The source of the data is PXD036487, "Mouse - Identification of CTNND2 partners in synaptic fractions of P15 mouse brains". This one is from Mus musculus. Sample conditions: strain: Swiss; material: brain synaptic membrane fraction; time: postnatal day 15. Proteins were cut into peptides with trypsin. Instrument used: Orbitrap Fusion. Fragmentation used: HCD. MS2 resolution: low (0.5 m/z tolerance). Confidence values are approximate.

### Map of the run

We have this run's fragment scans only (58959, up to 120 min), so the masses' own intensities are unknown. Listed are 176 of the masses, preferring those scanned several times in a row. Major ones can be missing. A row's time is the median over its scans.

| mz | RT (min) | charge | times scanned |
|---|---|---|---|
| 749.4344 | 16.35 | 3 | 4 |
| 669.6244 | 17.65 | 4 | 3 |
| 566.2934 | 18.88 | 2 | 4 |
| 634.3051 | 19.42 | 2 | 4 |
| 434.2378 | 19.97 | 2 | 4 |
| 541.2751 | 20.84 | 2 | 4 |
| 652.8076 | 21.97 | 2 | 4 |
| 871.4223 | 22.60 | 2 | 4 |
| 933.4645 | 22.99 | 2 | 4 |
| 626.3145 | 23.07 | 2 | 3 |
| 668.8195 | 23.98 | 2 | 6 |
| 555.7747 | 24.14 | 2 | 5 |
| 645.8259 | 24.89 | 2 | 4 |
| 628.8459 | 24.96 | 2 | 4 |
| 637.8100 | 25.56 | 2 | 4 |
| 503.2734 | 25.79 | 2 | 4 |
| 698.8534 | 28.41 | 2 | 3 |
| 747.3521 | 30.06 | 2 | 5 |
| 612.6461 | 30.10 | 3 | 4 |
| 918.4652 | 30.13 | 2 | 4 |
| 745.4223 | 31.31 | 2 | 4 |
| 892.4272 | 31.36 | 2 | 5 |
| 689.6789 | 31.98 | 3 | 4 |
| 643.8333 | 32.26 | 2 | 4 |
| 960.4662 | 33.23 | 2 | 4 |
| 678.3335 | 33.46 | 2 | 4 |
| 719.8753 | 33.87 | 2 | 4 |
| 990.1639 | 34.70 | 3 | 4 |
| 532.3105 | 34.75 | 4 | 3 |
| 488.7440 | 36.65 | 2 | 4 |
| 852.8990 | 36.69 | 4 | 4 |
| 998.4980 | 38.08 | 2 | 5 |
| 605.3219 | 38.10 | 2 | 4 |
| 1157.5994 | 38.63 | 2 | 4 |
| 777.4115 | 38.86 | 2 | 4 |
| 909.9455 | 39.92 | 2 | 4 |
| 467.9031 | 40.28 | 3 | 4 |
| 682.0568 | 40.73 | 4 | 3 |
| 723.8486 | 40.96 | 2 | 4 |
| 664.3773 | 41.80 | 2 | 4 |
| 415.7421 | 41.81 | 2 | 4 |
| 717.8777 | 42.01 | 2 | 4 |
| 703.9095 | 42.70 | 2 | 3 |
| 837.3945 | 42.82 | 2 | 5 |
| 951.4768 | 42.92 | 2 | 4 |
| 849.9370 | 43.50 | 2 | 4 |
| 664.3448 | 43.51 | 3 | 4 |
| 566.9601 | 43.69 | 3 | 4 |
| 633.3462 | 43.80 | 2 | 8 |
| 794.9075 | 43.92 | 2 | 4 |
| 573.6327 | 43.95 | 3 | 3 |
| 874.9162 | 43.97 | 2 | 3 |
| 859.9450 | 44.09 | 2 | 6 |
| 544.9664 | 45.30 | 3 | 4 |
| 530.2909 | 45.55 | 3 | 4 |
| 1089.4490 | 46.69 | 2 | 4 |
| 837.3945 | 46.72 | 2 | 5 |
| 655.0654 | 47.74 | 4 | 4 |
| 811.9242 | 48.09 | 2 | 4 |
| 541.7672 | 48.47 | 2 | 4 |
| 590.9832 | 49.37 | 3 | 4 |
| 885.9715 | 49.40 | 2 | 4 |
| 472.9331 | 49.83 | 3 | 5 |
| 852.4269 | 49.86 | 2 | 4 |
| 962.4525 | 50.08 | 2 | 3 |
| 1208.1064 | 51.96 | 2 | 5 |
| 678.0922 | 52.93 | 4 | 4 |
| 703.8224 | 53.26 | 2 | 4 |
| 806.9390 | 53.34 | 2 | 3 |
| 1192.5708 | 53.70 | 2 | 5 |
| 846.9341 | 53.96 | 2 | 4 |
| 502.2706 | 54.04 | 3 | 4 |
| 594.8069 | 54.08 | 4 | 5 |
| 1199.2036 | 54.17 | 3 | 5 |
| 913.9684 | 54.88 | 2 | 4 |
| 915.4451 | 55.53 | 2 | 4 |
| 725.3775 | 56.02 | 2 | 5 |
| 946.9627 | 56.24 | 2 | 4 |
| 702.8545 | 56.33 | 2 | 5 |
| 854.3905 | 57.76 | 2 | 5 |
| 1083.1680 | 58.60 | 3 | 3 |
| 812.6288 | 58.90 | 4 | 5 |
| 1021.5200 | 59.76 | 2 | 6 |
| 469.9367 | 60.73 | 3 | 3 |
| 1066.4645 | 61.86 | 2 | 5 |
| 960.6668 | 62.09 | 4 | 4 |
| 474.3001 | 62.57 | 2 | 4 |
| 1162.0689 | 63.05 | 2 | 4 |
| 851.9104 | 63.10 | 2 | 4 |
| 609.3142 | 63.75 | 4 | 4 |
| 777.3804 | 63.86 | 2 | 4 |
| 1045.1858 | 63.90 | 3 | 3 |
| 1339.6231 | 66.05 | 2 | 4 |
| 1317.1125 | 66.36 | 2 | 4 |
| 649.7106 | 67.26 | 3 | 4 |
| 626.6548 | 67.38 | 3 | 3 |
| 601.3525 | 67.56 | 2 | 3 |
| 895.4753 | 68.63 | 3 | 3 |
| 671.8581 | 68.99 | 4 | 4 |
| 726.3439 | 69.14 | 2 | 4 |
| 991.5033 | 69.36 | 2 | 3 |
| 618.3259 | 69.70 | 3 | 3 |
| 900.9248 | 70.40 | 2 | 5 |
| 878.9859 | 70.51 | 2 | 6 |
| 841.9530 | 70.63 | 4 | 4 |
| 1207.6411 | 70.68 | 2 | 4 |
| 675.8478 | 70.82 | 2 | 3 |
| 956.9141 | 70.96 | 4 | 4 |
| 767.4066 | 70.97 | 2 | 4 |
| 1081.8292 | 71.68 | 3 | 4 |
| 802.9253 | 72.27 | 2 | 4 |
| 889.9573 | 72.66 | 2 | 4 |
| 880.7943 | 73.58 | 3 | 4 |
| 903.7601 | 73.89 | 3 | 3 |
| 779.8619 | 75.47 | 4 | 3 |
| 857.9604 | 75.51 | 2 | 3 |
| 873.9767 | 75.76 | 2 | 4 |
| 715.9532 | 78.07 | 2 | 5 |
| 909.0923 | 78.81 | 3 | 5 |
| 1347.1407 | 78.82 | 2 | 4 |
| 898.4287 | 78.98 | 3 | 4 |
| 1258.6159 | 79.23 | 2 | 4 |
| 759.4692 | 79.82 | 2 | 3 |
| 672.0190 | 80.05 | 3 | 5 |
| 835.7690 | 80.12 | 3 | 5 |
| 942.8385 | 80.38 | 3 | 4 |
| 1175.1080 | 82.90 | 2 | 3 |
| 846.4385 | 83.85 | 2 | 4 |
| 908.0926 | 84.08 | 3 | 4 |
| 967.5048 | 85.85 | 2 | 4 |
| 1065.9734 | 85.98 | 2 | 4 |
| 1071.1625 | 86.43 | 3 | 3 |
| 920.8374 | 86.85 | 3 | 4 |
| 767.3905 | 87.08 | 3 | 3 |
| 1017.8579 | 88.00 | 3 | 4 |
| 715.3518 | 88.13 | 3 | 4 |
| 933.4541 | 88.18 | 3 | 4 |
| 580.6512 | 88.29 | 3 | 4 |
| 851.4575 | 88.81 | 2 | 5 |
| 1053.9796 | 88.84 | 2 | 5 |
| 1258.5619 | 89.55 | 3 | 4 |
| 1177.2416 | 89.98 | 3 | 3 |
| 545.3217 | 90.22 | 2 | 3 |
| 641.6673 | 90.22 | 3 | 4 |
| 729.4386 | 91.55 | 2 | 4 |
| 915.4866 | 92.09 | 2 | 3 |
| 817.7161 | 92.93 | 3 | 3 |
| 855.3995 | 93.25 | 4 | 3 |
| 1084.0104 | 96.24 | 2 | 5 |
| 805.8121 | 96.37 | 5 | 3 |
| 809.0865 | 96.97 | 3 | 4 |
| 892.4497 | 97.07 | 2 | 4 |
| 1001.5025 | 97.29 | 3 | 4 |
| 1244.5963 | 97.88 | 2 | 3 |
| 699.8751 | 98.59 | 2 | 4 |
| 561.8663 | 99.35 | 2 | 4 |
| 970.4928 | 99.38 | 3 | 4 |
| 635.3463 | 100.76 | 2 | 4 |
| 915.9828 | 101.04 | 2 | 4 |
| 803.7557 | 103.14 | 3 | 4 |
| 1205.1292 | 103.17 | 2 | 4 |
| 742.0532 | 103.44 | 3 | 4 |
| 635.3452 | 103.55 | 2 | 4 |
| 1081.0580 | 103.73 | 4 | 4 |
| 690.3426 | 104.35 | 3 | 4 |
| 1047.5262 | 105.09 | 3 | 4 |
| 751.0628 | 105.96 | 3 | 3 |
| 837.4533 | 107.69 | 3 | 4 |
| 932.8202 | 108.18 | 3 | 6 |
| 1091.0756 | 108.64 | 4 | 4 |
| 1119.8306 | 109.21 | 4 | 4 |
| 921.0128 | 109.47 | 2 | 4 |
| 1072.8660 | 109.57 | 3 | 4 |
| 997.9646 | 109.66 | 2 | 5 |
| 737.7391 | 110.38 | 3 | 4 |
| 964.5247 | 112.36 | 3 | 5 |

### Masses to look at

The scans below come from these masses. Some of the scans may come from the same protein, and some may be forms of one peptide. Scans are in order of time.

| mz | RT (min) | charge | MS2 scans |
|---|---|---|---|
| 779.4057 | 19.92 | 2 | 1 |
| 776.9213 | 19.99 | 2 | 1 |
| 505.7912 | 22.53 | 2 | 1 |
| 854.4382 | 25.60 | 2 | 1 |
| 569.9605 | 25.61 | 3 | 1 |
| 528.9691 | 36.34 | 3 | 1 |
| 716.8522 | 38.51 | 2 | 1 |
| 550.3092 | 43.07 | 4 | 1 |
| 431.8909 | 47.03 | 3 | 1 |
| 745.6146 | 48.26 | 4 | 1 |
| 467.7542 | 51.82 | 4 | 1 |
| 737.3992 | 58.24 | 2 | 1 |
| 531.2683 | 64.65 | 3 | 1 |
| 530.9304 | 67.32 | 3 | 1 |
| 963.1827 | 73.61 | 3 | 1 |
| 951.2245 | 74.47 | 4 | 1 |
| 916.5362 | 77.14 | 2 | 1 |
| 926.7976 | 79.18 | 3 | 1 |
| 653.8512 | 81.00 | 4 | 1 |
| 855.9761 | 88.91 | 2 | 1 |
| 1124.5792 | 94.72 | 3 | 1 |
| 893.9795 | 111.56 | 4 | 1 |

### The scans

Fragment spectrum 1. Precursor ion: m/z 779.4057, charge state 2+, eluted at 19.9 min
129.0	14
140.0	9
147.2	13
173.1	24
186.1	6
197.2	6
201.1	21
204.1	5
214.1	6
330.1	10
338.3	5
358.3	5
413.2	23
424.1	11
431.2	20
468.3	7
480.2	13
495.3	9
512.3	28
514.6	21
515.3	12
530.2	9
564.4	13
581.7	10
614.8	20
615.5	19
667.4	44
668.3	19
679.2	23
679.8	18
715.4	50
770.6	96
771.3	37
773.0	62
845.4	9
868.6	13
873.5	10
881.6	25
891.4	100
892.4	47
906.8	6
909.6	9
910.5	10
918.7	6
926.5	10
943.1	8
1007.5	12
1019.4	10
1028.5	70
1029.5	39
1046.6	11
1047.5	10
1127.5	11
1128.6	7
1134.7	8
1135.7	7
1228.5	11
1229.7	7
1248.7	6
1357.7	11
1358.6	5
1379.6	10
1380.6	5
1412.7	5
Explained peaks: 147.2 y1 +K, 424.1 y3 +NY, 891.4 y7, 1028.5 y8 +H, 515.3 y8++, 1127.5 y9 +V, 564.4 y9++, 1228.5 y10 +T, 614.8 y10++, 1357.7 y11 +E, 679.8 y11++, 201.1 b2 +TV, 330.1 b3 +E, 431.2 b4 +T, 530.2 b5 +V, 667.4 b6 +H, 1019.4 b9 +PVR, 1134.7 b10 +D, 1248.7 b11 +N, 129.0 y1-H2O, 873.5 y7-H2O, 413.2 b4-H2O, 512.3 b5-H2O, 845.4 b8-H2O, 173.1 a2, 770.6 p-H2O++, 771.3 p-NH3++, 668.3 b6 13C, 892.4 y7 13C, 1029.5 y8 13C, 1128.6 y9 13C, 1229.7 y10 13C, 1358.6 y11 13C
Best candidate: TVETVHPVRDNYK [very high, 99%]
Protein: HECT domain E3 ubiquitin protein ligase 4 (Hectd4, E9Q2E4)

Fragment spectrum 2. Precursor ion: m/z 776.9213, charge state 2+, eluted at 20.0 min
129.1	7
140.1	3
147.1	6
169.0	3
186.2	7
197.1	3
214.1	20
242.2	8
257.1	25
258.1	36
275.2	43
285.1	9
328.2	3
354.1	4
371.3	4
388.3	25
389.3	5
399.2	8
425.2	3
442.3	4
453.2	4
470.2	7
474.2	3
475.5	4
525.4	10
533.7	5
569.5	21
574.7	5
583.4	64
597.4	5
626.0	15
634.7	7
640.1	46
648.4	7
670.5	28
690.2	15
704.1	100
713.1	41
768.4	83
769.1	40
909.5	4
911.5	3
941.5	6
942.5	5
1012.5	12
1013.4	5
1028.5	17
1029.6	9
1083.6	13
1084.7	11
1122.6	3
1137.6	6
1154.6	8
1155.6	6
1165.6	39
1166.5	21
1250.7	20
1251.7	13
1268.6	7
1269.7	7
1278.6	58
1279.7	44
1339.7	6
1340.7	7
Explained peaks: 147.1 y1 +K, 275.2 y2 +Q, 388.3 y3 +I, 525.4 y4 +H, 941.5 y7 +RPY, 1012.5 y8 +A, 1083.6 y9 +A, 1154.6 y10 +A, 1268.6 y11 +N, 1339.7 y12 +A, 670.5 y12++, 214.1 b2 +VN, 285.1 b3 +A, 399.2 b4 +N, 470.2 b5 +A, 1028.5 b10, 1165.6 b11 +H, 583.4 b11++, 1278.6 b12 +I, 640.1 b12++, 704.1 b13++ +Q, 129.1 y1-H2O, 258.1 y2-NH3, 197.1 b2-NH3, 453.2 b5-NH3, 186.2 a2, 442.3 a5, 257.1 a3 or y2-H2O, 1250.7 a12 or y11-H2O, 389.3 y3 13C, 1013.4 y8 13C, 1029.6 b10 13C, 1084.7 y9 13C, 1155.6 y10 13C, 1166.5 b11 13C, 1269.7 y11 13C, 1279.7 b12 13C
Best candidate: VNANAAARPYHIQK [very high, 99%]
Protein: Long-chain-fatty-acid--CoA ligase ACSBG1 (Acsbg1, Q99PU5)

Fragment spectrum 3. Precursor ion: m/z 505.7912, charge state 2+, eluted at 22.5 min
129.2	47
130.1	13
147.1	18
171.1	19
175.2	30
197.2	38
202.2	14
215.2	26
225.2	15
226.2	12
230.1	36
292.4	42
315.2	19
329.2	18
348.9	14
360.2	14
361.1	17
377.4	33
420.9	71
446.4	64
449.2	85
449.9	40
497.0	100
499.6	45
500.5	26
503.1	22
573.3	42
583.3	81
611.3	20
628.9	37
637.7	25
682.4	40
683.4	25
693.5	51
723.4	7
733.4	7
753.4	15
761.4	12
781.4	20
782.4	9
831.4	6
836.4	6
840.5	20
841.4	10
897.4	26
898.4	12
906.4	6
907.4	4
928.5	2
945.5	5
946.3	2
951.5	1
Explained peaks: 175.2 y1 +R, 446.4 y4 +GTL, 583.3 y5 +H, 292.4 y5++, 348.9 y6++ +L, 753.4 y7 +G, 377.4 y7++, 840.5 y8 +S, 420.9 y8++, 897.4 y9 +G, 449.2 y9++, 171.1 b2 +LG, 315.2 b4 +SG, 723.4 b8, 836.4 b9 +L, 230.1 a3, 497.0 p-H2O++, 841.4 y8 13C, 898.4 y9 13C
Best candidate: LGSGLHGTLR [very high, 99%]
Protein: HECT domain E3 ubiquitin protein ligase 4 (Hectd4, E9Q2E4)

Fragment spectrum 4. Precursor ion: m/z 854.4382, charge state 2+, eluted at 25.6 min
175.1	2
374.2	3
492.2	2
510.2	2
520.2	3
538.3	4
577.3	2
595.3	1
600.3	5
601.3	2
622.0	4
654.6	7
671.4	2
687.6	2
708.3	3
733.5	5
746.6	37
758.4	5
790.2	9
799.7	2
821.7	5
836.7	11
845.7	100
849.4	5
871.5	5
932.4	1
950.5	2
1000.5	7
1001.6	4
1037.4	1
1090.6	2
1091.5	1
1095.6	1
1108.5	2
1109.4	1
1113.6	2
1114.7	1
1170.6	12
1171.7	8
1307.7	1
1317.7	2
Explained peaks: 175.1 y1 +R, 374.2 y3 +KA, 600.3 y5 +PE, 671.4 y6 +A, 758.4 y7 +S, 871.5 y8 +L, 1000.5 y9 +E, 1113.6 y10 +L, 1170.6 y11 +G, 654.6 y12++ +H, 746.6 y14++ +PS, 790.2 y15++ +S, 538.3 b5, 595.3 b6 +G, 708.3 b7 +L, 950.5 b9 +EL, 520.2 b5-H2O, 577.3 b6-H2O, 932.4 b9-H2O, 1090.6 b11-H2O, 845.7 p-H2O++, 601.3 y5 13C, 1001.6 y9 13C, 1114.7 y10 13C, 1171.7 y11 13C
Best candidate: ESPSHGLELSAPEKAR [very high, 99%]
Protein: Long-chain-fatty-acid--CoA ligase ACSBG1 (Acsbg1, Q99PU5)

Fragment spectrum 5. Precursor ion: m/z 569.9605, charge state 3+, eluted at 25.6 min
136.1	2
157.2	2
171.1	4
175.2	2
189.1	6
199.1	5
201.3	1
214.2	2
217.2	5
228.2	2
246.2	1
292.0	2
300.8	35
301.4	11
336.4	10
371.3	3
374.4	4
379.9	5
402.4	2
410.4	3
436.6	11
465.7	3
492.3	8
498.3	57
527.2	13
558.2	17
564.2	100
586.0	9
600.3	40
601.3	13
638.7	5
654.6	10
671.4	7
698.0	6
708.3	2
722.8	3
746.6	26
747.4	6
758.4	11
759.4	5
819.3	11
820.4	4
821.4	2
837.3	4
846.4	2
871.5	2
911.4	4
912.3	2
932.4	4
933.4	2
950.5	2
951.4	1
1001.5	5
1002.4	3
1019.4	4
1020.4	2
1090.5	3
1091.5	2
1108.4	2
Same neutral mass as scan 4, at another charge and at about the same time. Recurring here: scan 4's y1, y3, y5, y6, y7, y8, y12++ and y14++.
Explained peaks: 175.2 y1 +R, 374.4 y3 +KA, 600.3 y5 +PE, 300.8 y5++, 671.4 y6 +A, 336.4 y6++, 758.4 y7 +S, 379.9 y7++, 871.5 y8 +L, 586.0 y11++ +GLE, 654.6 y12++ +H, 698.0 y13++ +S, 746.6 y14++ +P, 498.3 y14+++, 527.2 y15+++ +S, 217.2 b2 +ES, 708.3 b7, 837.3 b8 +E, 950.5 b9 +L, 199.1 b2-H2O, 819.3 b8-H2O, 932.4 b9-H2O, 1019.4 b10-H2O, 1090.5 b11-H2O, 189.1 a2, 436.6 y8++ or y12+++, 564.2 p-H2O+++, 601.3 y5 13C, 759.4 y7 13C, 820.4 b8-H2O 13C, 933.4 b9-H2O 13C, 951.4 b9 13C, 1020.4 b10-H2O 13C, 1091.5 b11-H2O 13C
Best candidate: ESPSHGLELSAPEKAR [very high, 99%]
Protein: Long-chain-fatty-acid--CoA ligase ACSBG1 (Acsbg1, Q99PU5)

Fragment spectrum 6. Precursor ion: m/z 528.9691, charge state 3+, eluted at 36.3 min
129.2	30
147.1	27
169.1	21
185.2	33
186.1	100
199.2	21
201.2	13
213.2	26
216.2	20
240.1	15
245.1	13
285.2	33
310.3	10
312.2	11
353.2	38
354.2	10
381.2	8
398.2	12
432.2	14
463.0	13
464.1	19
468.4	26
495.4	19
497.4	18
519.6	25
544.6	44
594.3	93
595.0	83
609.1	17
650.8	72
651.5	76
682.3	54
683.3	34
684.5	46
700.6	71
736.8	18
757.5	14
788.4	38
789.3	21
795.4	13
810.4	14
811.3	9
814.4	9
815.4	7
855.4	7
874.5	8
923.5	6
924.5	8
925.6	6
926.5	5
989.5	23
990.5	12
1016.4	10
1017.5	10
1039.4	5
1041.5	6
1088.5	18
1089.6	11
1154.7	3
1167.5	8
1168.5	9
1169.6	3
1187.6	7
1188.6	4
Explained peaks: 147.1 y1 +K, 874.5 y7, 989.5 y8 +D, 495.4 y8++, 1088.5 y9 +V, 544.6 y9++, 1187.6 y10 +V, 594.3 y10++, 650.8 y11++ +I, 700.6 y12++ +V, 757.5 y13++ +N, 186.1 b2 +AN, 285.2 b3 +V, 398.2 b4 +I, 497.4 b5 +V, 129.2 y1-H2O, 169.1 b2-NH3, 381.2 b4-NH3, 923.5 b9-NH3, 990.5 y8 13C, 1089.6 y9 13C, 1188.6 y10 13C
Best candidate: ANVIVVDTQKQLEK [very high, 99%]
Protein: Long-chain-fatty-acid--CoA ligase ACSBG1 (Acsbg1, Q99PU5)

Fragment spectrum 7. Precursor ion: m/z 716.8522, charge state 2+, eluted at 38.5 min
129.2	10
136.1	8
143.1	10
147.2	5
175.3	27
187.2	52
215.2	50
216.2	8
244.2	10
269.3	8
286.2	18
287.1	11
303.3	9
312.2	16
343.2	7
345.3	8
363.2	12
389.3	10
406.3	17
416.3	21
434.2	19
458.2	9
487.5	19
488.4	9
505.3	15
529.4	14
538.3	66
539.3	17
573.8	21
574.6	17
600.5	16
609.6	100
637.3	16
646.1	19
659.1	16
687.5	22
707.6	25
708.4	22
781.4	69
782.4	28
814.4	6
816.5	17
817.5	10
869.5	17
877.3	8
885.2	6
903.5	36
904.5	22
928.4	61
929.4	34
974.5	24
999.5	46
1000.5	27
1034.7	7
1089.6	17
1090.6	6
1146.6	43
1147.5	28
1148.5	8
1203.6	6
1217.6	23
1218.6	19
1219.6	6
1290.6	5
Explained peaks: 175.3 y1 +R, 312.2 y2 +H, 538.3 y4 +PE, 637.3 y5 +V, 781.4 y7 +GS, 928.4 y8 +F, 999.5 y9 +A, 1146.6 y10 +F, 573.8 y10++, 1203.6 y11 +G, 1290.6 y12 +S, 646.1 y12++, 143.1 b2 +AA, 434.2 b5 +SGF, 505.3 b6 +A, 269.3 b4-H2O, 416.3 b5-H2O, 974.5 b11-H2O, 406.3 a5, 539.3 y4 13C, 782.4 y7 13C, 929.4 y8 13C, 1000.5 y9 13C, 1147.5 y10 13C
Best candidate: AASGFAFGSVPEHR [very high, 99%]
Protein: Glutamate receptor ionotropic, delta-2 (Grid2, Q61625)

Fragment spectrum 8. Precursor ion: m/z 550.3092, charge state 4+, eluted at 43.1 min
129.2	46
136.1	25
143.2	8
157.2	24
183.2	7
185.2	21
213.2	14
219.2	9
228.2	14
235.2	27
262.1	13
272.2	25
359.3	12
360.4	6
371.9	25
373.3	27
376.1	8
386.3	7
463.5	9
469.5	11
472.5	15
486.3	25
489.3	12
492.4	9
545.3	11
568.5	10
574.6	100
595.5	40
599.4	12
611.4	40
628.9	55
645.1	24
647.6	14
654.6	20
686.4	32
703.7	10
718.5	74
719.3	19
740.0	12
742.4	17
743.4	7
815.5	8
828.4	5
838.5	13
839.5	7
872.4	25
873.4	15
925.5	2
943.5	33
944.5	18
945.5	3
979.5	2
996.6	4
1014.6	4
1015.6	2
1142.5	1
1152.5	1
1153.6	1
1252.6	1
Explained peaks: nothing assigned
Best candidate: no peptide assigned

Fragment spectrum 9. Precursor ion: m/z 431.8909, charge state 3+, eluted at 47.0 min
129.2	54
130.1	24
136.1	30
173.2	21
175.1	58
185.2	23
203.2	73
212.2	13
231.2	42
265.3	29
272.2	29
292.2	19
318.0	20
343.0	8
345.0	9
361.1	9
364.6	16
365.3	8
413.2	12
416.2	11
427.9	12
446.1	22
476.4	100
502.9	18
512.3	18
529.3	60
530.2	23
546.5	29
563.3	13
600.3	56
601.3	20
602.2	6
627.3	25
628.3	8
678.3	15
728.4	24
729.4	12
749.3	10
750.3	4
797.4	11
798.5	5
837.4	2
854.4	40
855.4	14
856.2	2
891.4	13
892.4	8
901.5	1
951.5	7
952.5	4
Explained peaks: 175.1 y1 +R, 529.3 y4 +PWA, 265.3 y4++, 600.3 y5 +A, 728.4 y6 +K, 891.4 y7 +Y, 446.1 y7++, 502.9 y8++ +L, 546.5 y9++ +S, 203.2 b2 +DS, 512.3 y4-NH3, 272.2 b3-H2O, 364.6 y9+++ or y6++, 136.1 Imm-Y, 530.2 y4 13C, 601.3 y5 13C, 729.4 y6 13C, 892.4 y7 13C
Best candidate: DSSLYKAPWAR [very high, 98%]
Protein: HECT domain E3 ubiquitin protein ligase 4 (Hectd4, E9Q2E4)

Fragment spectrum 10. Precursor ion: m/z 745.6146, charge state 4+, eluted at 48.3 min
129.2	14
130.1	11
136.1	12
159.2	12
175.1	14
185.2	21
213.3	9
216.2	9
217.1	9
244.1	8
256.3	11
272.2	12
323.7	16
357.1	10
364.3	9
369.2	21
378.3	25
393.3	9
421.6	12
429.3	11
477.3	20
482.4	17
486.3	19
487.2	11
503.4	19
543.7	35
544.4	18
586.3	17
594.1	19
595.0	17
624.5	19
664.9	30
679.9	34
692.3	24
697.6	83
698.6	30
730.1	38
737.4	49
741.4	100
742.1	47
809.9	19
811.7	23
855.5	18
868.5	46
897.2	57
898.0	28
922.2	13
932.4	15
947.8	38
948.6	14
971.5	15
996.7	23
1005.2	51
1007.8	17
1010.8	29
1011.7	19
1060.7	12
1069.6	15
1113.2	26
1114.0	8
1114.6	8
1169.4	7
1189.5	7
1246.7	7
Explained peaks: 175.1 y1 +R, 272.2 y2 +P, 482.4 y4 +PL, 503.4 y8++, 1189.5 y10 +AL, 1246.7 y11 +G, 697.6 y12++ +F, 811.7 y14++ +EV, 897.2 y16++ +GN, 947.8 y17++ +T, 1005.2 y18++ +D, 1113.2 y20++ +SE, 256.3 b2 +VR, 393.3 b3 +H, 378.3 b6++ +FSQ, 421.6 b7++ +S, 971.5 b8 +E, 486.3 b8++, 543.7 b9++ +D, 679.9 b12++ +TGN, 1060.7 y19-H2O++, 737.4 b6-H2O, 1169.4 b10-H2O, 868.5 y7 or y15++, 1069.6 y19++ or b9-NH3, 741.4 p-H2O++++
Best candidate: VRHFSQSEDTGNEVFGALHEEQPLPR [very high, 99%]
Protein: Garnl1 protein (Ralgapa1, B7ZNA3)

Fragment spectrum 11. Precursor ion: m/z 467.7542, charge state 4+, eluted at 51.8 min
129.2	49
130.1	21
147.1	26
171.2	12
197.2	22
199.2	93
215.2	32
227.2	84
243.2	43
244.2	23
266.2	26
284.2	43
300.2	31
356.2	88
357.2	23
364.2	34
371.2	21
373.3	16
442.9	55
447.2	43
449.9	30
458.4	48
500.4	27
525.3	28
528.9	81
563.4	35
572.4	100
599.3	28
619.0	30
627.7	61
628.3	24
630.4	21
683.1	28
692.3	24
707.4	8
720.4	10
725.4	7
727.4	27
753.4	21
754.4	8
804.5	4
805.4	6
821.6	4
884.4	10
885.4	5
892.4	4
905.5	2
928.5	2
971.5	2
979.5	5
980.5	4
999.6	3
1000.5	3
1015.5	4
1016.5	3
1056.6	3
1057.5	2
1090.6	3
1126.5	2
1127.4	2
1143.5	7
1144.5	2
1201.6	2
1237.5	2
Explained peaks: 147.1 y1 +K, 284.2 y2 +H, 525.3 y4 +LK, 753.4 y6 +DI, 884.4 y7 +M, 442.9 y7++, 999.6 y8 +D, 500.4 y8++, 1056.6 y9 +G, 528.9 y9++, 1143.5 y10 +S, 572.4 y10++, 821.6 y14++, 227.2 b2 +IL, 356.2 b3 +E, 725.4 b6 +LQQ, 129.2 y1-H2O, 266.2 y2-H2O, 1126.5 y10-NH3, 707.4 b6-H2O, 199.2 a2, 720.4 b13-H2O++ or b13-NH3++, 357.2 b3 13C, 754.4 y6 13C, 885.4 y7 13C, 1057.5 y9 13C, 1127.4 y10-NH3 13C, 1144.5 y10 13C
Best candidate: ILELQQSGDMDILKHK [very high, 99%]
Protein: Glutamate receptor ionotropic, delta-2 (Grid2, Q61625)

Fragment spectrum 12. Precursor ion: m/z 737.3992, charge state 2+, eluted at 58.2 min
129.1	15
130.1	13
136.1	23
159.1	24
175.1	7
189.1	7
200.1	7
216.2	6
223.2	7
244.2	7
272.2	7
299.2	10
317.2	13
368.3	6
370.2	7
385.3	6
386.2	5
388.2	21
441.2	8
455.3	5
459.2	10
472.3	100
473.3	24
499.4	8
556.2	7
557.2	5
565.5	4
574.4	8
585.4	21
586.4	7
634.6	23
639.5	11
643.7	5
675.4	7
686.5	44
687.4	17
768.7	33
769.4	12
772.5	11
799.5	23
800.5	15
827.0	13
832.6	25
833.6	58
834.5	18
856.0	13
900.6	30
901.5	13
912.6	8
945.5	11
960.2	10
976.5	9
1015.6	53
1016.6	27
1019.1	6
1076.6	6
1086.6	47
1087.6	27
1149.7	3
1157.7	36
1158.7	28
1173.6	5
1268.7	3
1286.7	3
Explained peaks: 175.1 y1 +R, 472.3 y4 +PLS, 585.4 y5 +I, 686.5 y6 +T, 799.5 y7 +L, 900.6 y8 +T, 1015.6 y9 +D, 1086.6 y10 +A, 1157.7 y11 +A, 643.7 y12++ +Q, 189.1 b2 +TS, 317.2 b3 +Q, 388.2 b4 +A, 459.2 b5 +A, 574.4 b6 +D, 675.4 b7 +T, 244.2 y2-H2O, 455.3 y4-NH3, 499.4 y9-H2O++, 1268.7 y12-NH3, 634.6 y12-H2O++, 299.2 b3-H2O, 370.2 b4-H2O, 441.2 b5-H2O, 556.2 b6-H2O, 473.3 y4 13C, 586.4 y5 13C, 687.4 y6 13C, 800.5 y7 13C, 901.5 y8 13C, 1016.6 y9 13C, 1087.6 y10 13C, 1158.7 y11 13C
Best candidate: TSQAADTLTIPLSR [very high, 99%]
Protein: HECT domain E3 ubiquitin protein ligase 4 (Hectd4, E9Q2E4)

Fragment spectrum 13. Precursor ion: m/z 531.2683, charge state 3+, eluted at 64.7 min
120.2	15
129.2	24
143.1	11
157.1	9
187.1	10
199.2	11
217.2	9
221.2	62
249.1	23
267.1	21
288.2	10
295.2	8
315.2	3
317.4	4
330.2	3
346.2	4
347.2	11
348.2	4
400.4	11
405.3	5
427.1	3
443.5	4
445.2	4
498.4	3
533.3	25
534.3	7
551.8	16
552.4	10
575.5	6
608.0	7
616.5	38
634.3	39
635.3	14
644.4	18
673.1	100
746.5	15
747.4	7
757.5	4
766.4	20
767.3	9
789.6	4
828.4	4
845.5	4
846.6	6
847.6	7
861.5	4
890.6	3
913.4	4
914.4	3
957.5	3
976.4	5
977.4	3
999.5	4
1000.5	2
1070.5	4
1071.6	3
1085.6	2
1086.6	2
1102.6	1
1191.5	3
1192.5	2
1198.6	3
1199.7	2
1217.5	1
Explained peaks: 347.2 y3 +TAR, 533.3 y4 +W, 267.1 y4++, 634.3 y5 +T, 861.5 y7 +NI, 976.4 y8 +D, 1191.5 y10 +SQ, 157.1 b2 +GV, 288.2 b3 +M, 616.5 b6 +LSQ, 845.5 b8 +DN, 330.2 y3-NH3, 1086.6 y9-H2O, 828.4 b8-NH3, 129.2 a2, 534.3 y4 13C, 635.3 y5 13C, 977.4 y8 13C, 1192.5 y10 13C
Best candidate: GVMLSQDNITWTAR [very high, 99%]
Protein: Long-chain-fatty-acid--CoA ligase ACSBG1 (Acsbg1, Q99PU5)

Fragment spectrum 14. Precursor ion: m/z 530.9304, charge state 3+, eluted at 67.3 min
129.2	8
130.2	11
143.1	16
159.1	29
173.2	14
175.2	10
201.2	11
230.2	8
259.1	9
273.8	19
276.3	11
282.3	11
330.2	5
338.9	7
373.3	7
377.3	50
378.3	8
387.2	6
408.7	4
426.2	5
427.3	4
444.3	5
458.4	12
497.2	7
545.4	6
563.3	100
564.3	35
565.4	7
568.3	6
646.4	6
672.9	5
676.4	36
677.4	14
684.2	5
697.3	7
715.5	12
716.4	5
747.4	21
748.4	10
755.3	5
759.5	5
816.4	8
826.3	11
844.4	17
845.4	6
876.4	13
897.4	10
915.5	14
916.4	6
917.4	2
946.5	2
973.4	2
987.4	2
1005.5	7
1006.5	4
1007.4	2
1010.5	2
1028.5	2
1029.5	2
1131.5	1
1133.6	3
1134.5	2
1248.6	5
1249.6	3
Explained peaks: 175.2 y1 +R, 276.3 y2 +T, 377.3 y3 +T, 563.3 y4 +W, 282.3 y4++, 676.4 y5 +L, 338.9 y5++, 747.4 y6 +A, 876.4 y7 +E, 1005.5 y8 +E, 1133.6 y10 +GA, 1248.6 y11 +D, 143.1 b2 +AA, 230.2 b3 +S, 715.5 b8, 844.4 b9 +E, 915.5 b10 +A, 1028.5 b11 +L, 259.1 y2-NH3, 545.4 y4-H2O, 497.2 b6-H2O, 568.3 b7-H2O, 697.3 b8-H2O, 826.3 b9-H2O, 897.4 b10-H2O, 816.4 a9, 458.4 b10++ or b5, 159.1 Imm-W, 378.3 y3 13C, 564.3 y4 13C, 677.4 y5 13C, 716.4 b8 13C, 748.4 y6 13C, 845.4 b9 13C, 916.4 b10 13C, 1006.5 y8 13C, 1134.5 y10 13C, 1249.6 y11 13C
Best candidate: AASLDGAEEALWTTR [very high, 99%]
Protein: Long-chain-fatty-acid--CoA ligase ACSBG1 (Acsbg1, Q99PU5)

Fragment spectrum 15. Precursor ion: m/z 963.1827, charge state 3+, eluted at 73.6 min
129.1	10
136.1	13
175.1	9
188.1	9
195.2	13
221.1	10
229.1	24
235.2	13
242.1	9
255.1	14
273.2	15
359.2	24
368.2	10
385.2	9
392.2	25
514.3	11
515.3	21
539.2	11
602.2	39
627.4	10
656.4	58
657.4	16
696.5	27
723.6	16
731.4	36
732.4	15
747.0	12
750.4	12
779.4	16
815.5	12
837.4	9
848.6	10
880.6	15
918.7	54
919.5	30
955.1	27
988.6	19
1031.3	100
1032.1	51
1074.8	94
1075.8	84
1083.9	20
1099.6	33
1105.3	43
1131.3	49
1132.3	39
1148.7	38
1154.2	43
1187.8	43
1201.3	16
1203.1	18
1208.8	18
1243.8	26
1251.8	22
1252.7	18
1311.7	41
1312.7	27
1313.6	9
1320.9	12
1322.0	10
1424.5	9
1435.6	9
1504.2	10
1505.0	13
Explained peaks: 988.6 y9, 1311.7 y12 +PPE, 656.4 y12++, 918.7 y17++, 1031.3 y19++ +PQ, 1074.8 y20++ +S, 1131.3 y21++ +L, 1187.8 y22++ +L, 1251.8 y23++ +Q, 273.2 b3 +ANS, 514.3 b5 +LQ, 627.4 b6 +L, 837.4 b16++, 129.1 y1-H2O, 229.1 y2-NH3, 255.1 b3-H2O, 368.2 b4-H2O, 723.6 b14-H2O++ or b7-NH3, 1312.7 y12 13C
Best candidate: ANSLQLLSPQPGEQLPPEMTVARPSVK [high, 90%]
Protein: Cyclin-dependent kinase-like 5 (Cdkl5, Q3UTQ8)

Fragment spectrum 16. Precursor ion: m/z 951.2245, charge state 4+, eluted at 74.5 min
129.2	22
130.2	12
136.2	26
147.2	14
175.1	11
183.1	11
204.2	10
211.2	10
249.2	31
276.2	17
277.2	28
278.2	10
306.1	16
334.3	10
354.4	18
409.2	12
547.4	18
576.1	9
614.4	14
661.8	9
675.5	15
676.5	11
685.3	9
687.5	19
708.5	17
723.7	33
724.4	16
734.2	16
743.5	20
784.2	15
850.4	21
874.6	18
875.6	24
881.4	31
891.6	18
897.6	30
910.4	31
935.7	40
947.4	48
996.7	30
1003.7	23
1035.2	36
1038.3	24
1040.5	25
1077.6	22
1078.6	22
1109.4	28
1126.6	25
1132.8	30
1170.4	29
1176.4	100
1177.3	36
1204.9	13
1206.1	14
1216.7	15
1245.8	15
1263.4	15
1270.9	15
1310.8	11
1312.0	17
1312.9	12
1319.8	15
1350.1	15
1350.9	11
Explained peaks: 147.2 y1 +K, 547.4 y5, 675.5 y6 +Q, 875.6 y8 +SL, 1077.6 y10 +DS, 996.7 y18++, 1176.4 y32+++, 277.2 b2 +YL, 743.5 b13++, 1319.8 b23++, 129.2 y1-H2O, 249.2 a2, 136.2 Imm-Y
Best candidate: YLMAVQNHLLSNTVLIKPDENEDSDSSLQGETLK [high, 90%]
Protein: HECT domain E3 ubiquitin protein ligase 4 (Hectd4, E9Q2E4)

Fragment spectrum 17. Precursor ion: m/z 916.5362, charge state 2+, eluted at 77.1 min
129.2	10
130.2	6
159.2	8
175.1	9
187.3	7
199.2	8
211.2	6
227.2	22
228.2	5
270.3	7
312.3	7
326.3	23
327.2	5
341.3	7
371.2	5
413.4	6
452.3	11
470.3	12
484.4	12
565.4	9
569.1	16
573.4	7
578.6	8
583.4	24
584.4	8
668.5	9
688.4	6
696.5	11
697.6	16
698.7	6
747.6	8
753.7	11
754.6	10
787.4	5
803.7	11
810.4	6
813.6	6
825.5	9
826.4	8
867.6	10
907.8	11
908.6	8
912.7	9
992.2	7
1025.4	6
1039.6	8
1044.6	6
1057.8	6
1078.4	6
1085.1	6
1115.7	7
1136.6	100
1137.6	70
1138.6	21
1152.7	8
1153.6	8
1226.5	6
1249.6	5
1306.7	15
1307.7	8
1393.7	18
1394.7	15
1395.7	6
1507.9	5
Explained peaks: 175.1 y1 +R, 573.4 y5, 688.4 y6 +D, 1039.6 y9 +THL, 1136.6 y10 +P, 569.1 y10++, 1249.6 y11 +I, 1306.7 y12 +G, 1393.7 y13 +S, 697.6 y13++, 803.7 y15++ +VI, 227.2 b2 +LL, 326.3 b3 +V, 583.4 b6 +ISG, 696.5 b7 +I, 565.4 b6-H2O, 199.2 a2, 668.5 a7, 907.8 p-H2O++, 584.4 b6 13C, 1137.6 y10 13C, 1307.7 y12 13C, 1394.7 y13 13C
Best candidate: LLVISGIPTHLDEAVVR [very high, 98%]
Protein: HECT domain E3 ubiquitin protein ligase 4 (Hectd4, E9Q2E4)

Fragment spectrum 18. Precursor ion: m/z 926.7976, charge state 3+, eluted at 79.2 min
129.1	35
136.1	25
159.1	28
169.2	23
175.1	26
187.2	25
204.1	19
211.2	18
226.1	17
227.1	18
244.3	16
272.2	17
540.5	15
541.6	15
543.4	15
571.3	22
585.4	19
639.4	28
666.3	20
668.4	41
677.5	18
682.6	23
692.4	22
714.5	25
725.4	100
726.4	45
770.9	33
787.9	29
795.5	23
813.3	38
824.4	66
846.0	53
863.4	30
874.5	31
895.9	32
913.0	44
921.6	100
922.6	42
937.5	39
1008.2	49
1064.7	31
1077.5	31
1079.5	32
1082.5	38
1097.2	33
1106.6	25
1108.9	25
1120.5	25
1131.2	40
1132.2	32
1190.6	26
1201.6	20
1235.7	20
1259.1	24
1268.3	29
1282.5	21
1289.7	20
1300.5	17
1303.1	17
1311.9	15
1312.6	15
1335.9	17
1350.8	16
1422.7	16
Explained peaks: 175.1 y1 +R, 571.3 y5, 668.4 y6 +P, 725.4 y7 +G, 824.4 y8 +V, 937.5 y9 +L, 1268.3 y26++, 846.0 y26+++, 639.4 b6, 795.5 b8 +GV, 585.4 b12++, 1282.5 b13 +I, 677.5 b14++ +A, 921.6 b19++, 1190.6 b25++, 1303.1 b27++ +HS, 226.1 b2-H2O, 227.1 b2-NH3, 1259.1 b26++ or y26-H2O++, 726.4 y7 13C
Best candidate: KDPQGLGVTSDAIADACQALVGPTAHSR [very high, 99%]
Protein: HECT domain E3 ubiquitin protein ligase 4 (Hectd4, E9Q2E4)

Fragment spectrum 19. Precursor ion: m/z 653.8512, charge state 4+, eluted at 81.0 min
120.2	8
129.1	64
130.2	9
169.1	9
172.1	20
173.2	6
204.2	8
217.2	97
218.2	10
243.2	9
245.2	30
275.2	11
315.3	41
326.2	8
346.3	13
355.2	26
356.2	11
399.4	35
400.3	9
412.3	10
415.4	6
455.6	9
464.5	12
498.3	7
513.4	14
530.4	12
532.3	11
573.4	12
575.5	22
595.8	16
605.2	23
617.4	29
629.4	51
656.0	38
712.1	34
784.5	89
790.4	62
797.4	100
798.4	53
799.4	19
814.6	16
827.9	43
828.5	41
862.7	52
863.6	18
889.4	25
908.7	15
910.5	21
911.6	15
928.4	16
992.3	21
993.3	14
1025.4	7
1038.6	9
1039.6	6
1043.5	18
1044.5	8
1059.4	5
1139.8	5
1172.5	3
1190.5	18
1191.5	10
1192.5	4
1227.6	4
Explained peaks: 204.2 y2 +GK, 275.2 y3 +A, 346.3 y4 +A, 532.3 y5 +W, 629.4 y6 +P, 315.3 y6++, 797.4 y8 +PA, 399.4 y8++, 910.5 y9 +I, 1038.6 y10 +K, 605.2 y12++ +GL, 712.1 y14++ +LT, 862.7 y17++ +PGF, 575.5 y17+++, 790.4 y22+++, 827.9 y23+++ +L, 245.2 b2 +ML, 889.4 b7, 1043.5 b9 +PG, 1190.5 b10 +F, 595.8 b10++, 908.7 b16++, 129.1 y1-H2O, 1025.4 b9-H2O, 1172.5 b10-H2O, 217.2 a2, 798.4 y8 13C, 911.6 y9 13C, 1039.6 y10 13C, 1044.5 b9 13C, 1191.5 b10 13C
Best candidate: MLEEKEEPGFLTGLKIPAPWAAGK [very high, 99%]
Protein: HECT domain E3 ubiquitin protein ligase 4 (Hectd4, E9Q2E4)

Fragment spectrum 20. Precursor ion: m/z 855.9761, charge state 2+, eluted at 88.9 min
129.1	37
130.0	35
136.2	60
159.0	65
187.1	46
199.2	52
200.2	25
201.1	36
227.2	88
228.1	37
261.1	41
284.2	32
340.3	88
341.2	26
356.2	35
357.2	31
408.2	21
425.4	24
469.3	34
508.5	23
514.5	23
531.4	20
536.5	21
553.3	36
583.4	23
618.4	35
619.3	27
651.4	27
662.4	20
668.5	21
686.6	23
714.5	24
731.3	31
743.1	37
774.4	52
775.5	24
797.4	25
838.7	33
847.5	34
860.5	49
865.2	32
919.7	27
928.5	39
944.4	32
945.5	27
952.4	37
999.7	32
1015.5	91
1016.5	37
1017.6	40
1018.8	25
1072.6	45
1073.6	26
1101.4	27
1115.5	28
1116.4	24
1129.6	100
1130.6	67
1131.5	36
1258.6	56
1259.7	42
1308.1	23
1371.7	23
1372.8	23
Explained peaks: 261.1 y3 +GGK, 774.4 y8, 1015.5 y11 +PGS, 508.5 y11++, 1072.6 y12 +G, 1129.6 y13 +G, 1258.6 y14 +E, 1371.7 y15 +L, 686.6 y15++, 743.1 y16++ +L, 227.2 b2 +LL, 340.3 b3 +L, 129.1 y1-H2O, 356.2 y4-H2O, 469.3 y5-H2O, 199.2 a2, 425.4 a4, 668.5 a7, 1016.5 y11 13C, 1073.6 y12 13C, 1130.6 y13 13C, 1259.7 y14 13C, 1372.8 y15 13C
Best candidate: LLLLEGGPGSPSCLLGGK [high, 90%]
Protein: HECT domain E3 ubiquitin protein ligase 4 (Hectd4, E9Q2E4)

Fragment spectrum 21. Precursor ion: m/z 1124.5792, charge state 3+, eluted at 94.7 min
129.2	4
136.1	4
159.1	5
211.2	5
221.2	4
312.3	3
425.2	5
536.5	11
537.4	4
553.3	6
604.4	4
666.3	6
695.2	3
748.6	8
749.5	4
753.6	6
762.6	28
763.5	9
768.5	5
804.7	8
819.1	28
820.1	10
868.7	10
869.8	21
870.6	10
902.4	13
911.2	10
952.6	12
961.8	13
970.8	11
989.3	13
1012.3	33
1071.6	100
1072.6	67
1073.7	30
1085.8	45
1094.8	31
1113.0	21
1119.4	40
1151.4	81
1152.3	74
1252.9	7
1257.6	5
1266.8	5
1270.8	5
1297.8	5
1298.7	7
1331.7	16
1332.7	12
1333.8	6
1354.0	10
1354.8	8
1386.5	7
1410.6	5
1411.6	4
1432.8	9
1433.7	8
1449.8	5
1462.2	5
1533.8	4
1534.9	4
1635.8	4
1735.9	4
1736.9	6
Explained peaks: 604.4 y5, 1071.6 y9, 536.5 y9++, 1331.7 y11 +FI, 1432.8 y12 +T, 1533.8 y13 +T, 1735.9 y15 +TT, 868.7 y15++, 1252.9 y21++, 1354.0 y23++ +SD, 1410.6 y24++ +I, 425.2 b4, 553.3 b5 +Q, 666.3 b6 +I, 1386.5 b12, 762.6 b13++ +H, 819.1 b14++ +I, 869.8 b15++ +T, 970.8 b17++ +TT, 1094.8 b19++ +TF, 1151.4 b20++ +I, 911.2 b16-H2O++, 961.8 b17-H2O++, 1012.3 b18-H2O++, 1085.8 b19-H2O++, 1257.6 a11, 1072.6 y9 13C, 1332.7 y11 13C, 1433.7 y12 13C, 1534.9 y13 13C
Best candidate: (pyro)-QALEQISDFRNTHITTTTFIPEQIQTLSR [very high, 99%]
Protein: Glutamate receptor ionotropic, delta-2 (Grid2, Q61625)

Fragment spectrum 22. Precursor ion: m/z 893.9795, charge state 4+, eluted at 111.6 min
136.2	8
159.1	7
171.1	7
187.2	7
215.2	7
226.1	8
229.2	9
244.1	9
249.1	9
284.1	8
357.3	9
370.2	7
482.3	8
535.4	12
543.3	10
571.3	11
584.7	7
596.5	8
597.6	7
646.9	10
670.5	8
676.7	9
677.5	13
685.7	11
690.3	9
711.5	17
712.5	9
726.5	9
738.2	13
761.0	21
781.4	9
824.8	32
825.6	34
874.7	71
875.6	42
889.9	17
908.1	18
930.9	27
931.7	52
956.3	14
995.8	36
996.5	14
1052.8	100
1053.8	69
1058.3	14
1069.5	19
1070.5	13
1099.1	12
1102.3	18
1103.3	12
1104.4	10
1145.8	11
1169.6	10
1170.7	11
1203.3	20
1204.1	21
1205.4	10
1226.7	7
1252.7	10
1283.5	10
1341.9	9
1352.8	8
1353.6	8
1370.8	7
Explained peaks: 543.3 y5, 596.5 y10++, 646.9 y11++ +T, 711.5 y12++ +E, 761.0 y13++ +V, 824.8 y14++ +Q, 874.7 y15++ +V, 930.9 y16++ +L, 995.8 y17++ +E, 1052.8 y18++ +N, 1102.3 y19++ +V, 1145.8 y20++ +S, 1203.3 y21++ +D, 1252.7 y22++ +V, 249.1 b2 +TF, 1069.5 b10, 535.4 b10++, 584.7 b11++ +V, 1283.5 b12 +D, 1370.8 b13 +S, 370.2 y3-NH3, 1352.8 b13-H2O, 136.2 Imm-Y, 1070.5 b10 13C, 1353.6 b13-H2O 13C
Best candidate: TFSLHGVVLDVDSVNELVQVETYLRSEGVLVR [very high, 99%]
Protein: HECT domain E3 ubiquitin protein ligase 4 (Hectd4, E9Q2E4)

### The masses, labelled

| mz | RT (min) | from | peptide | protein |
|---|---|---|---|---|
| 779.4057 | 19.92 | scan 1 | TVETVHPVRDNYK | Hectd4 |
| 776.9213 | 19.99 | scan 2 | VNANAAARPYHIQK | Acsbg1 |
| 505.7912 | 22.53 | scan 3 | LGSGLHGTLR | Hectd4 |
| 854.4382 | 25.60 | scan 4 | ESPSHGLELSAPEKAR | Acsbg1 |
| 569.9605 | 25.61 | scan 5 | ESPSHGLELSAPEKAR | Acsbg1 |
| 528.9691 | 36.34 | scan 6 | ANVIVVDTQKQLEK | Acsbg1 |
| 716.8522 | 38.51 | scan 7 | AASGFAFGSVPEHR | Grid2 |
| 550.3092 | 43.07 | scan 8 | unlabelled | - |
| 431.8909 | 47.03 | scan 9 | DSSLYKAPWAR | Hectd4 |
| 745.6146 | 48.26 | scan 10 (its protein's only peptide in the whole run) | VRHFSQSEDTGNEVFGALHEEQPLPR | Ralgapa1 (rests on one peptide) |
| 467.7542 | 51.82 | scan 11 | ILELQQSGDMDILKHK | Grid2 |
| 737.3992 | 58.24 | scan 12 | TSQAADTLTIPLSR | Hectd4 |
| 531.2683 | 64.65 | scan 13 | GVMLSQDNITWTAR | Acsbg1 |
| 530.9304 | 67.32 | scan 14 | AASLDGAEEALWTTR | Acsbg1 |
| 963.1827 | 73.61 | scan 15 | ANSLQLLSPQPGEQLPPEMTVARPSVK | Cdkl5 |
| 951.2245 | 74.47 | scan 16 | YLMAVQNHLLSNTVLIKPDENEDSDSSLQGETLK | Hectd4 |
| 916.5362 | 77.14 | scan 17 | LLVISGIPTHLDEAVVR | Hectd4 |
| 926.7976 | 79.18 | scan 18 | KDPQGLGVTSDAIADACQALVGPTAHSR | Hectd4 |
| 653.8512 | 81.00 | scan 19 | MLEEKEEPGFLTGLKIPAPWAAGK | Hectd4 |
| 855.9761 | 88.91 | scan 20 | LLLLEGGPGSPSCLLGGK | Hectd4 |
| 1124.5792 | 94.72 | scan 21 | (pyro)-QALEQISDFRNTHITTTTFIPEQIQTLSR | Grid2 |
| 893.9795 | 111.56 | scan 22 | TFSLHGVVLDVDSVNELVQVETYLRSEGVLVR | Hectd4 |

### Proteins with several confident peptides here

- Scans 1, 3, 9, 12, 16, 17, 18, 19, 20 and 22: 10 peptides of HECT domain E3 ubiquitin protein ligase 4 (Hectd4, E9Q2E4). These scans cover residues 266-283, 336-345, 884-917, 1045-1081, 2209-2222, 2791-2822, 3030-3040 and 3371-3415 of its 4418 residues.
- Scans 2, 4, 5, 6, 13 and 14: 5 peptides of Long-chain-fatty-acid--CoA ligase ACSBG1 (Acsbg1, Q99PU5). These scans cover residues 52-82, 202-215, 288-301 and 665-678 of its 721 residues.
- Scans 7, 11 and 21: 3 peptides of Glutamate receptor ionotropic, delta-2 (Grid2, Q61625). These scans cover residues 788-803, 914-942 and 948-961 of its 1007 residues.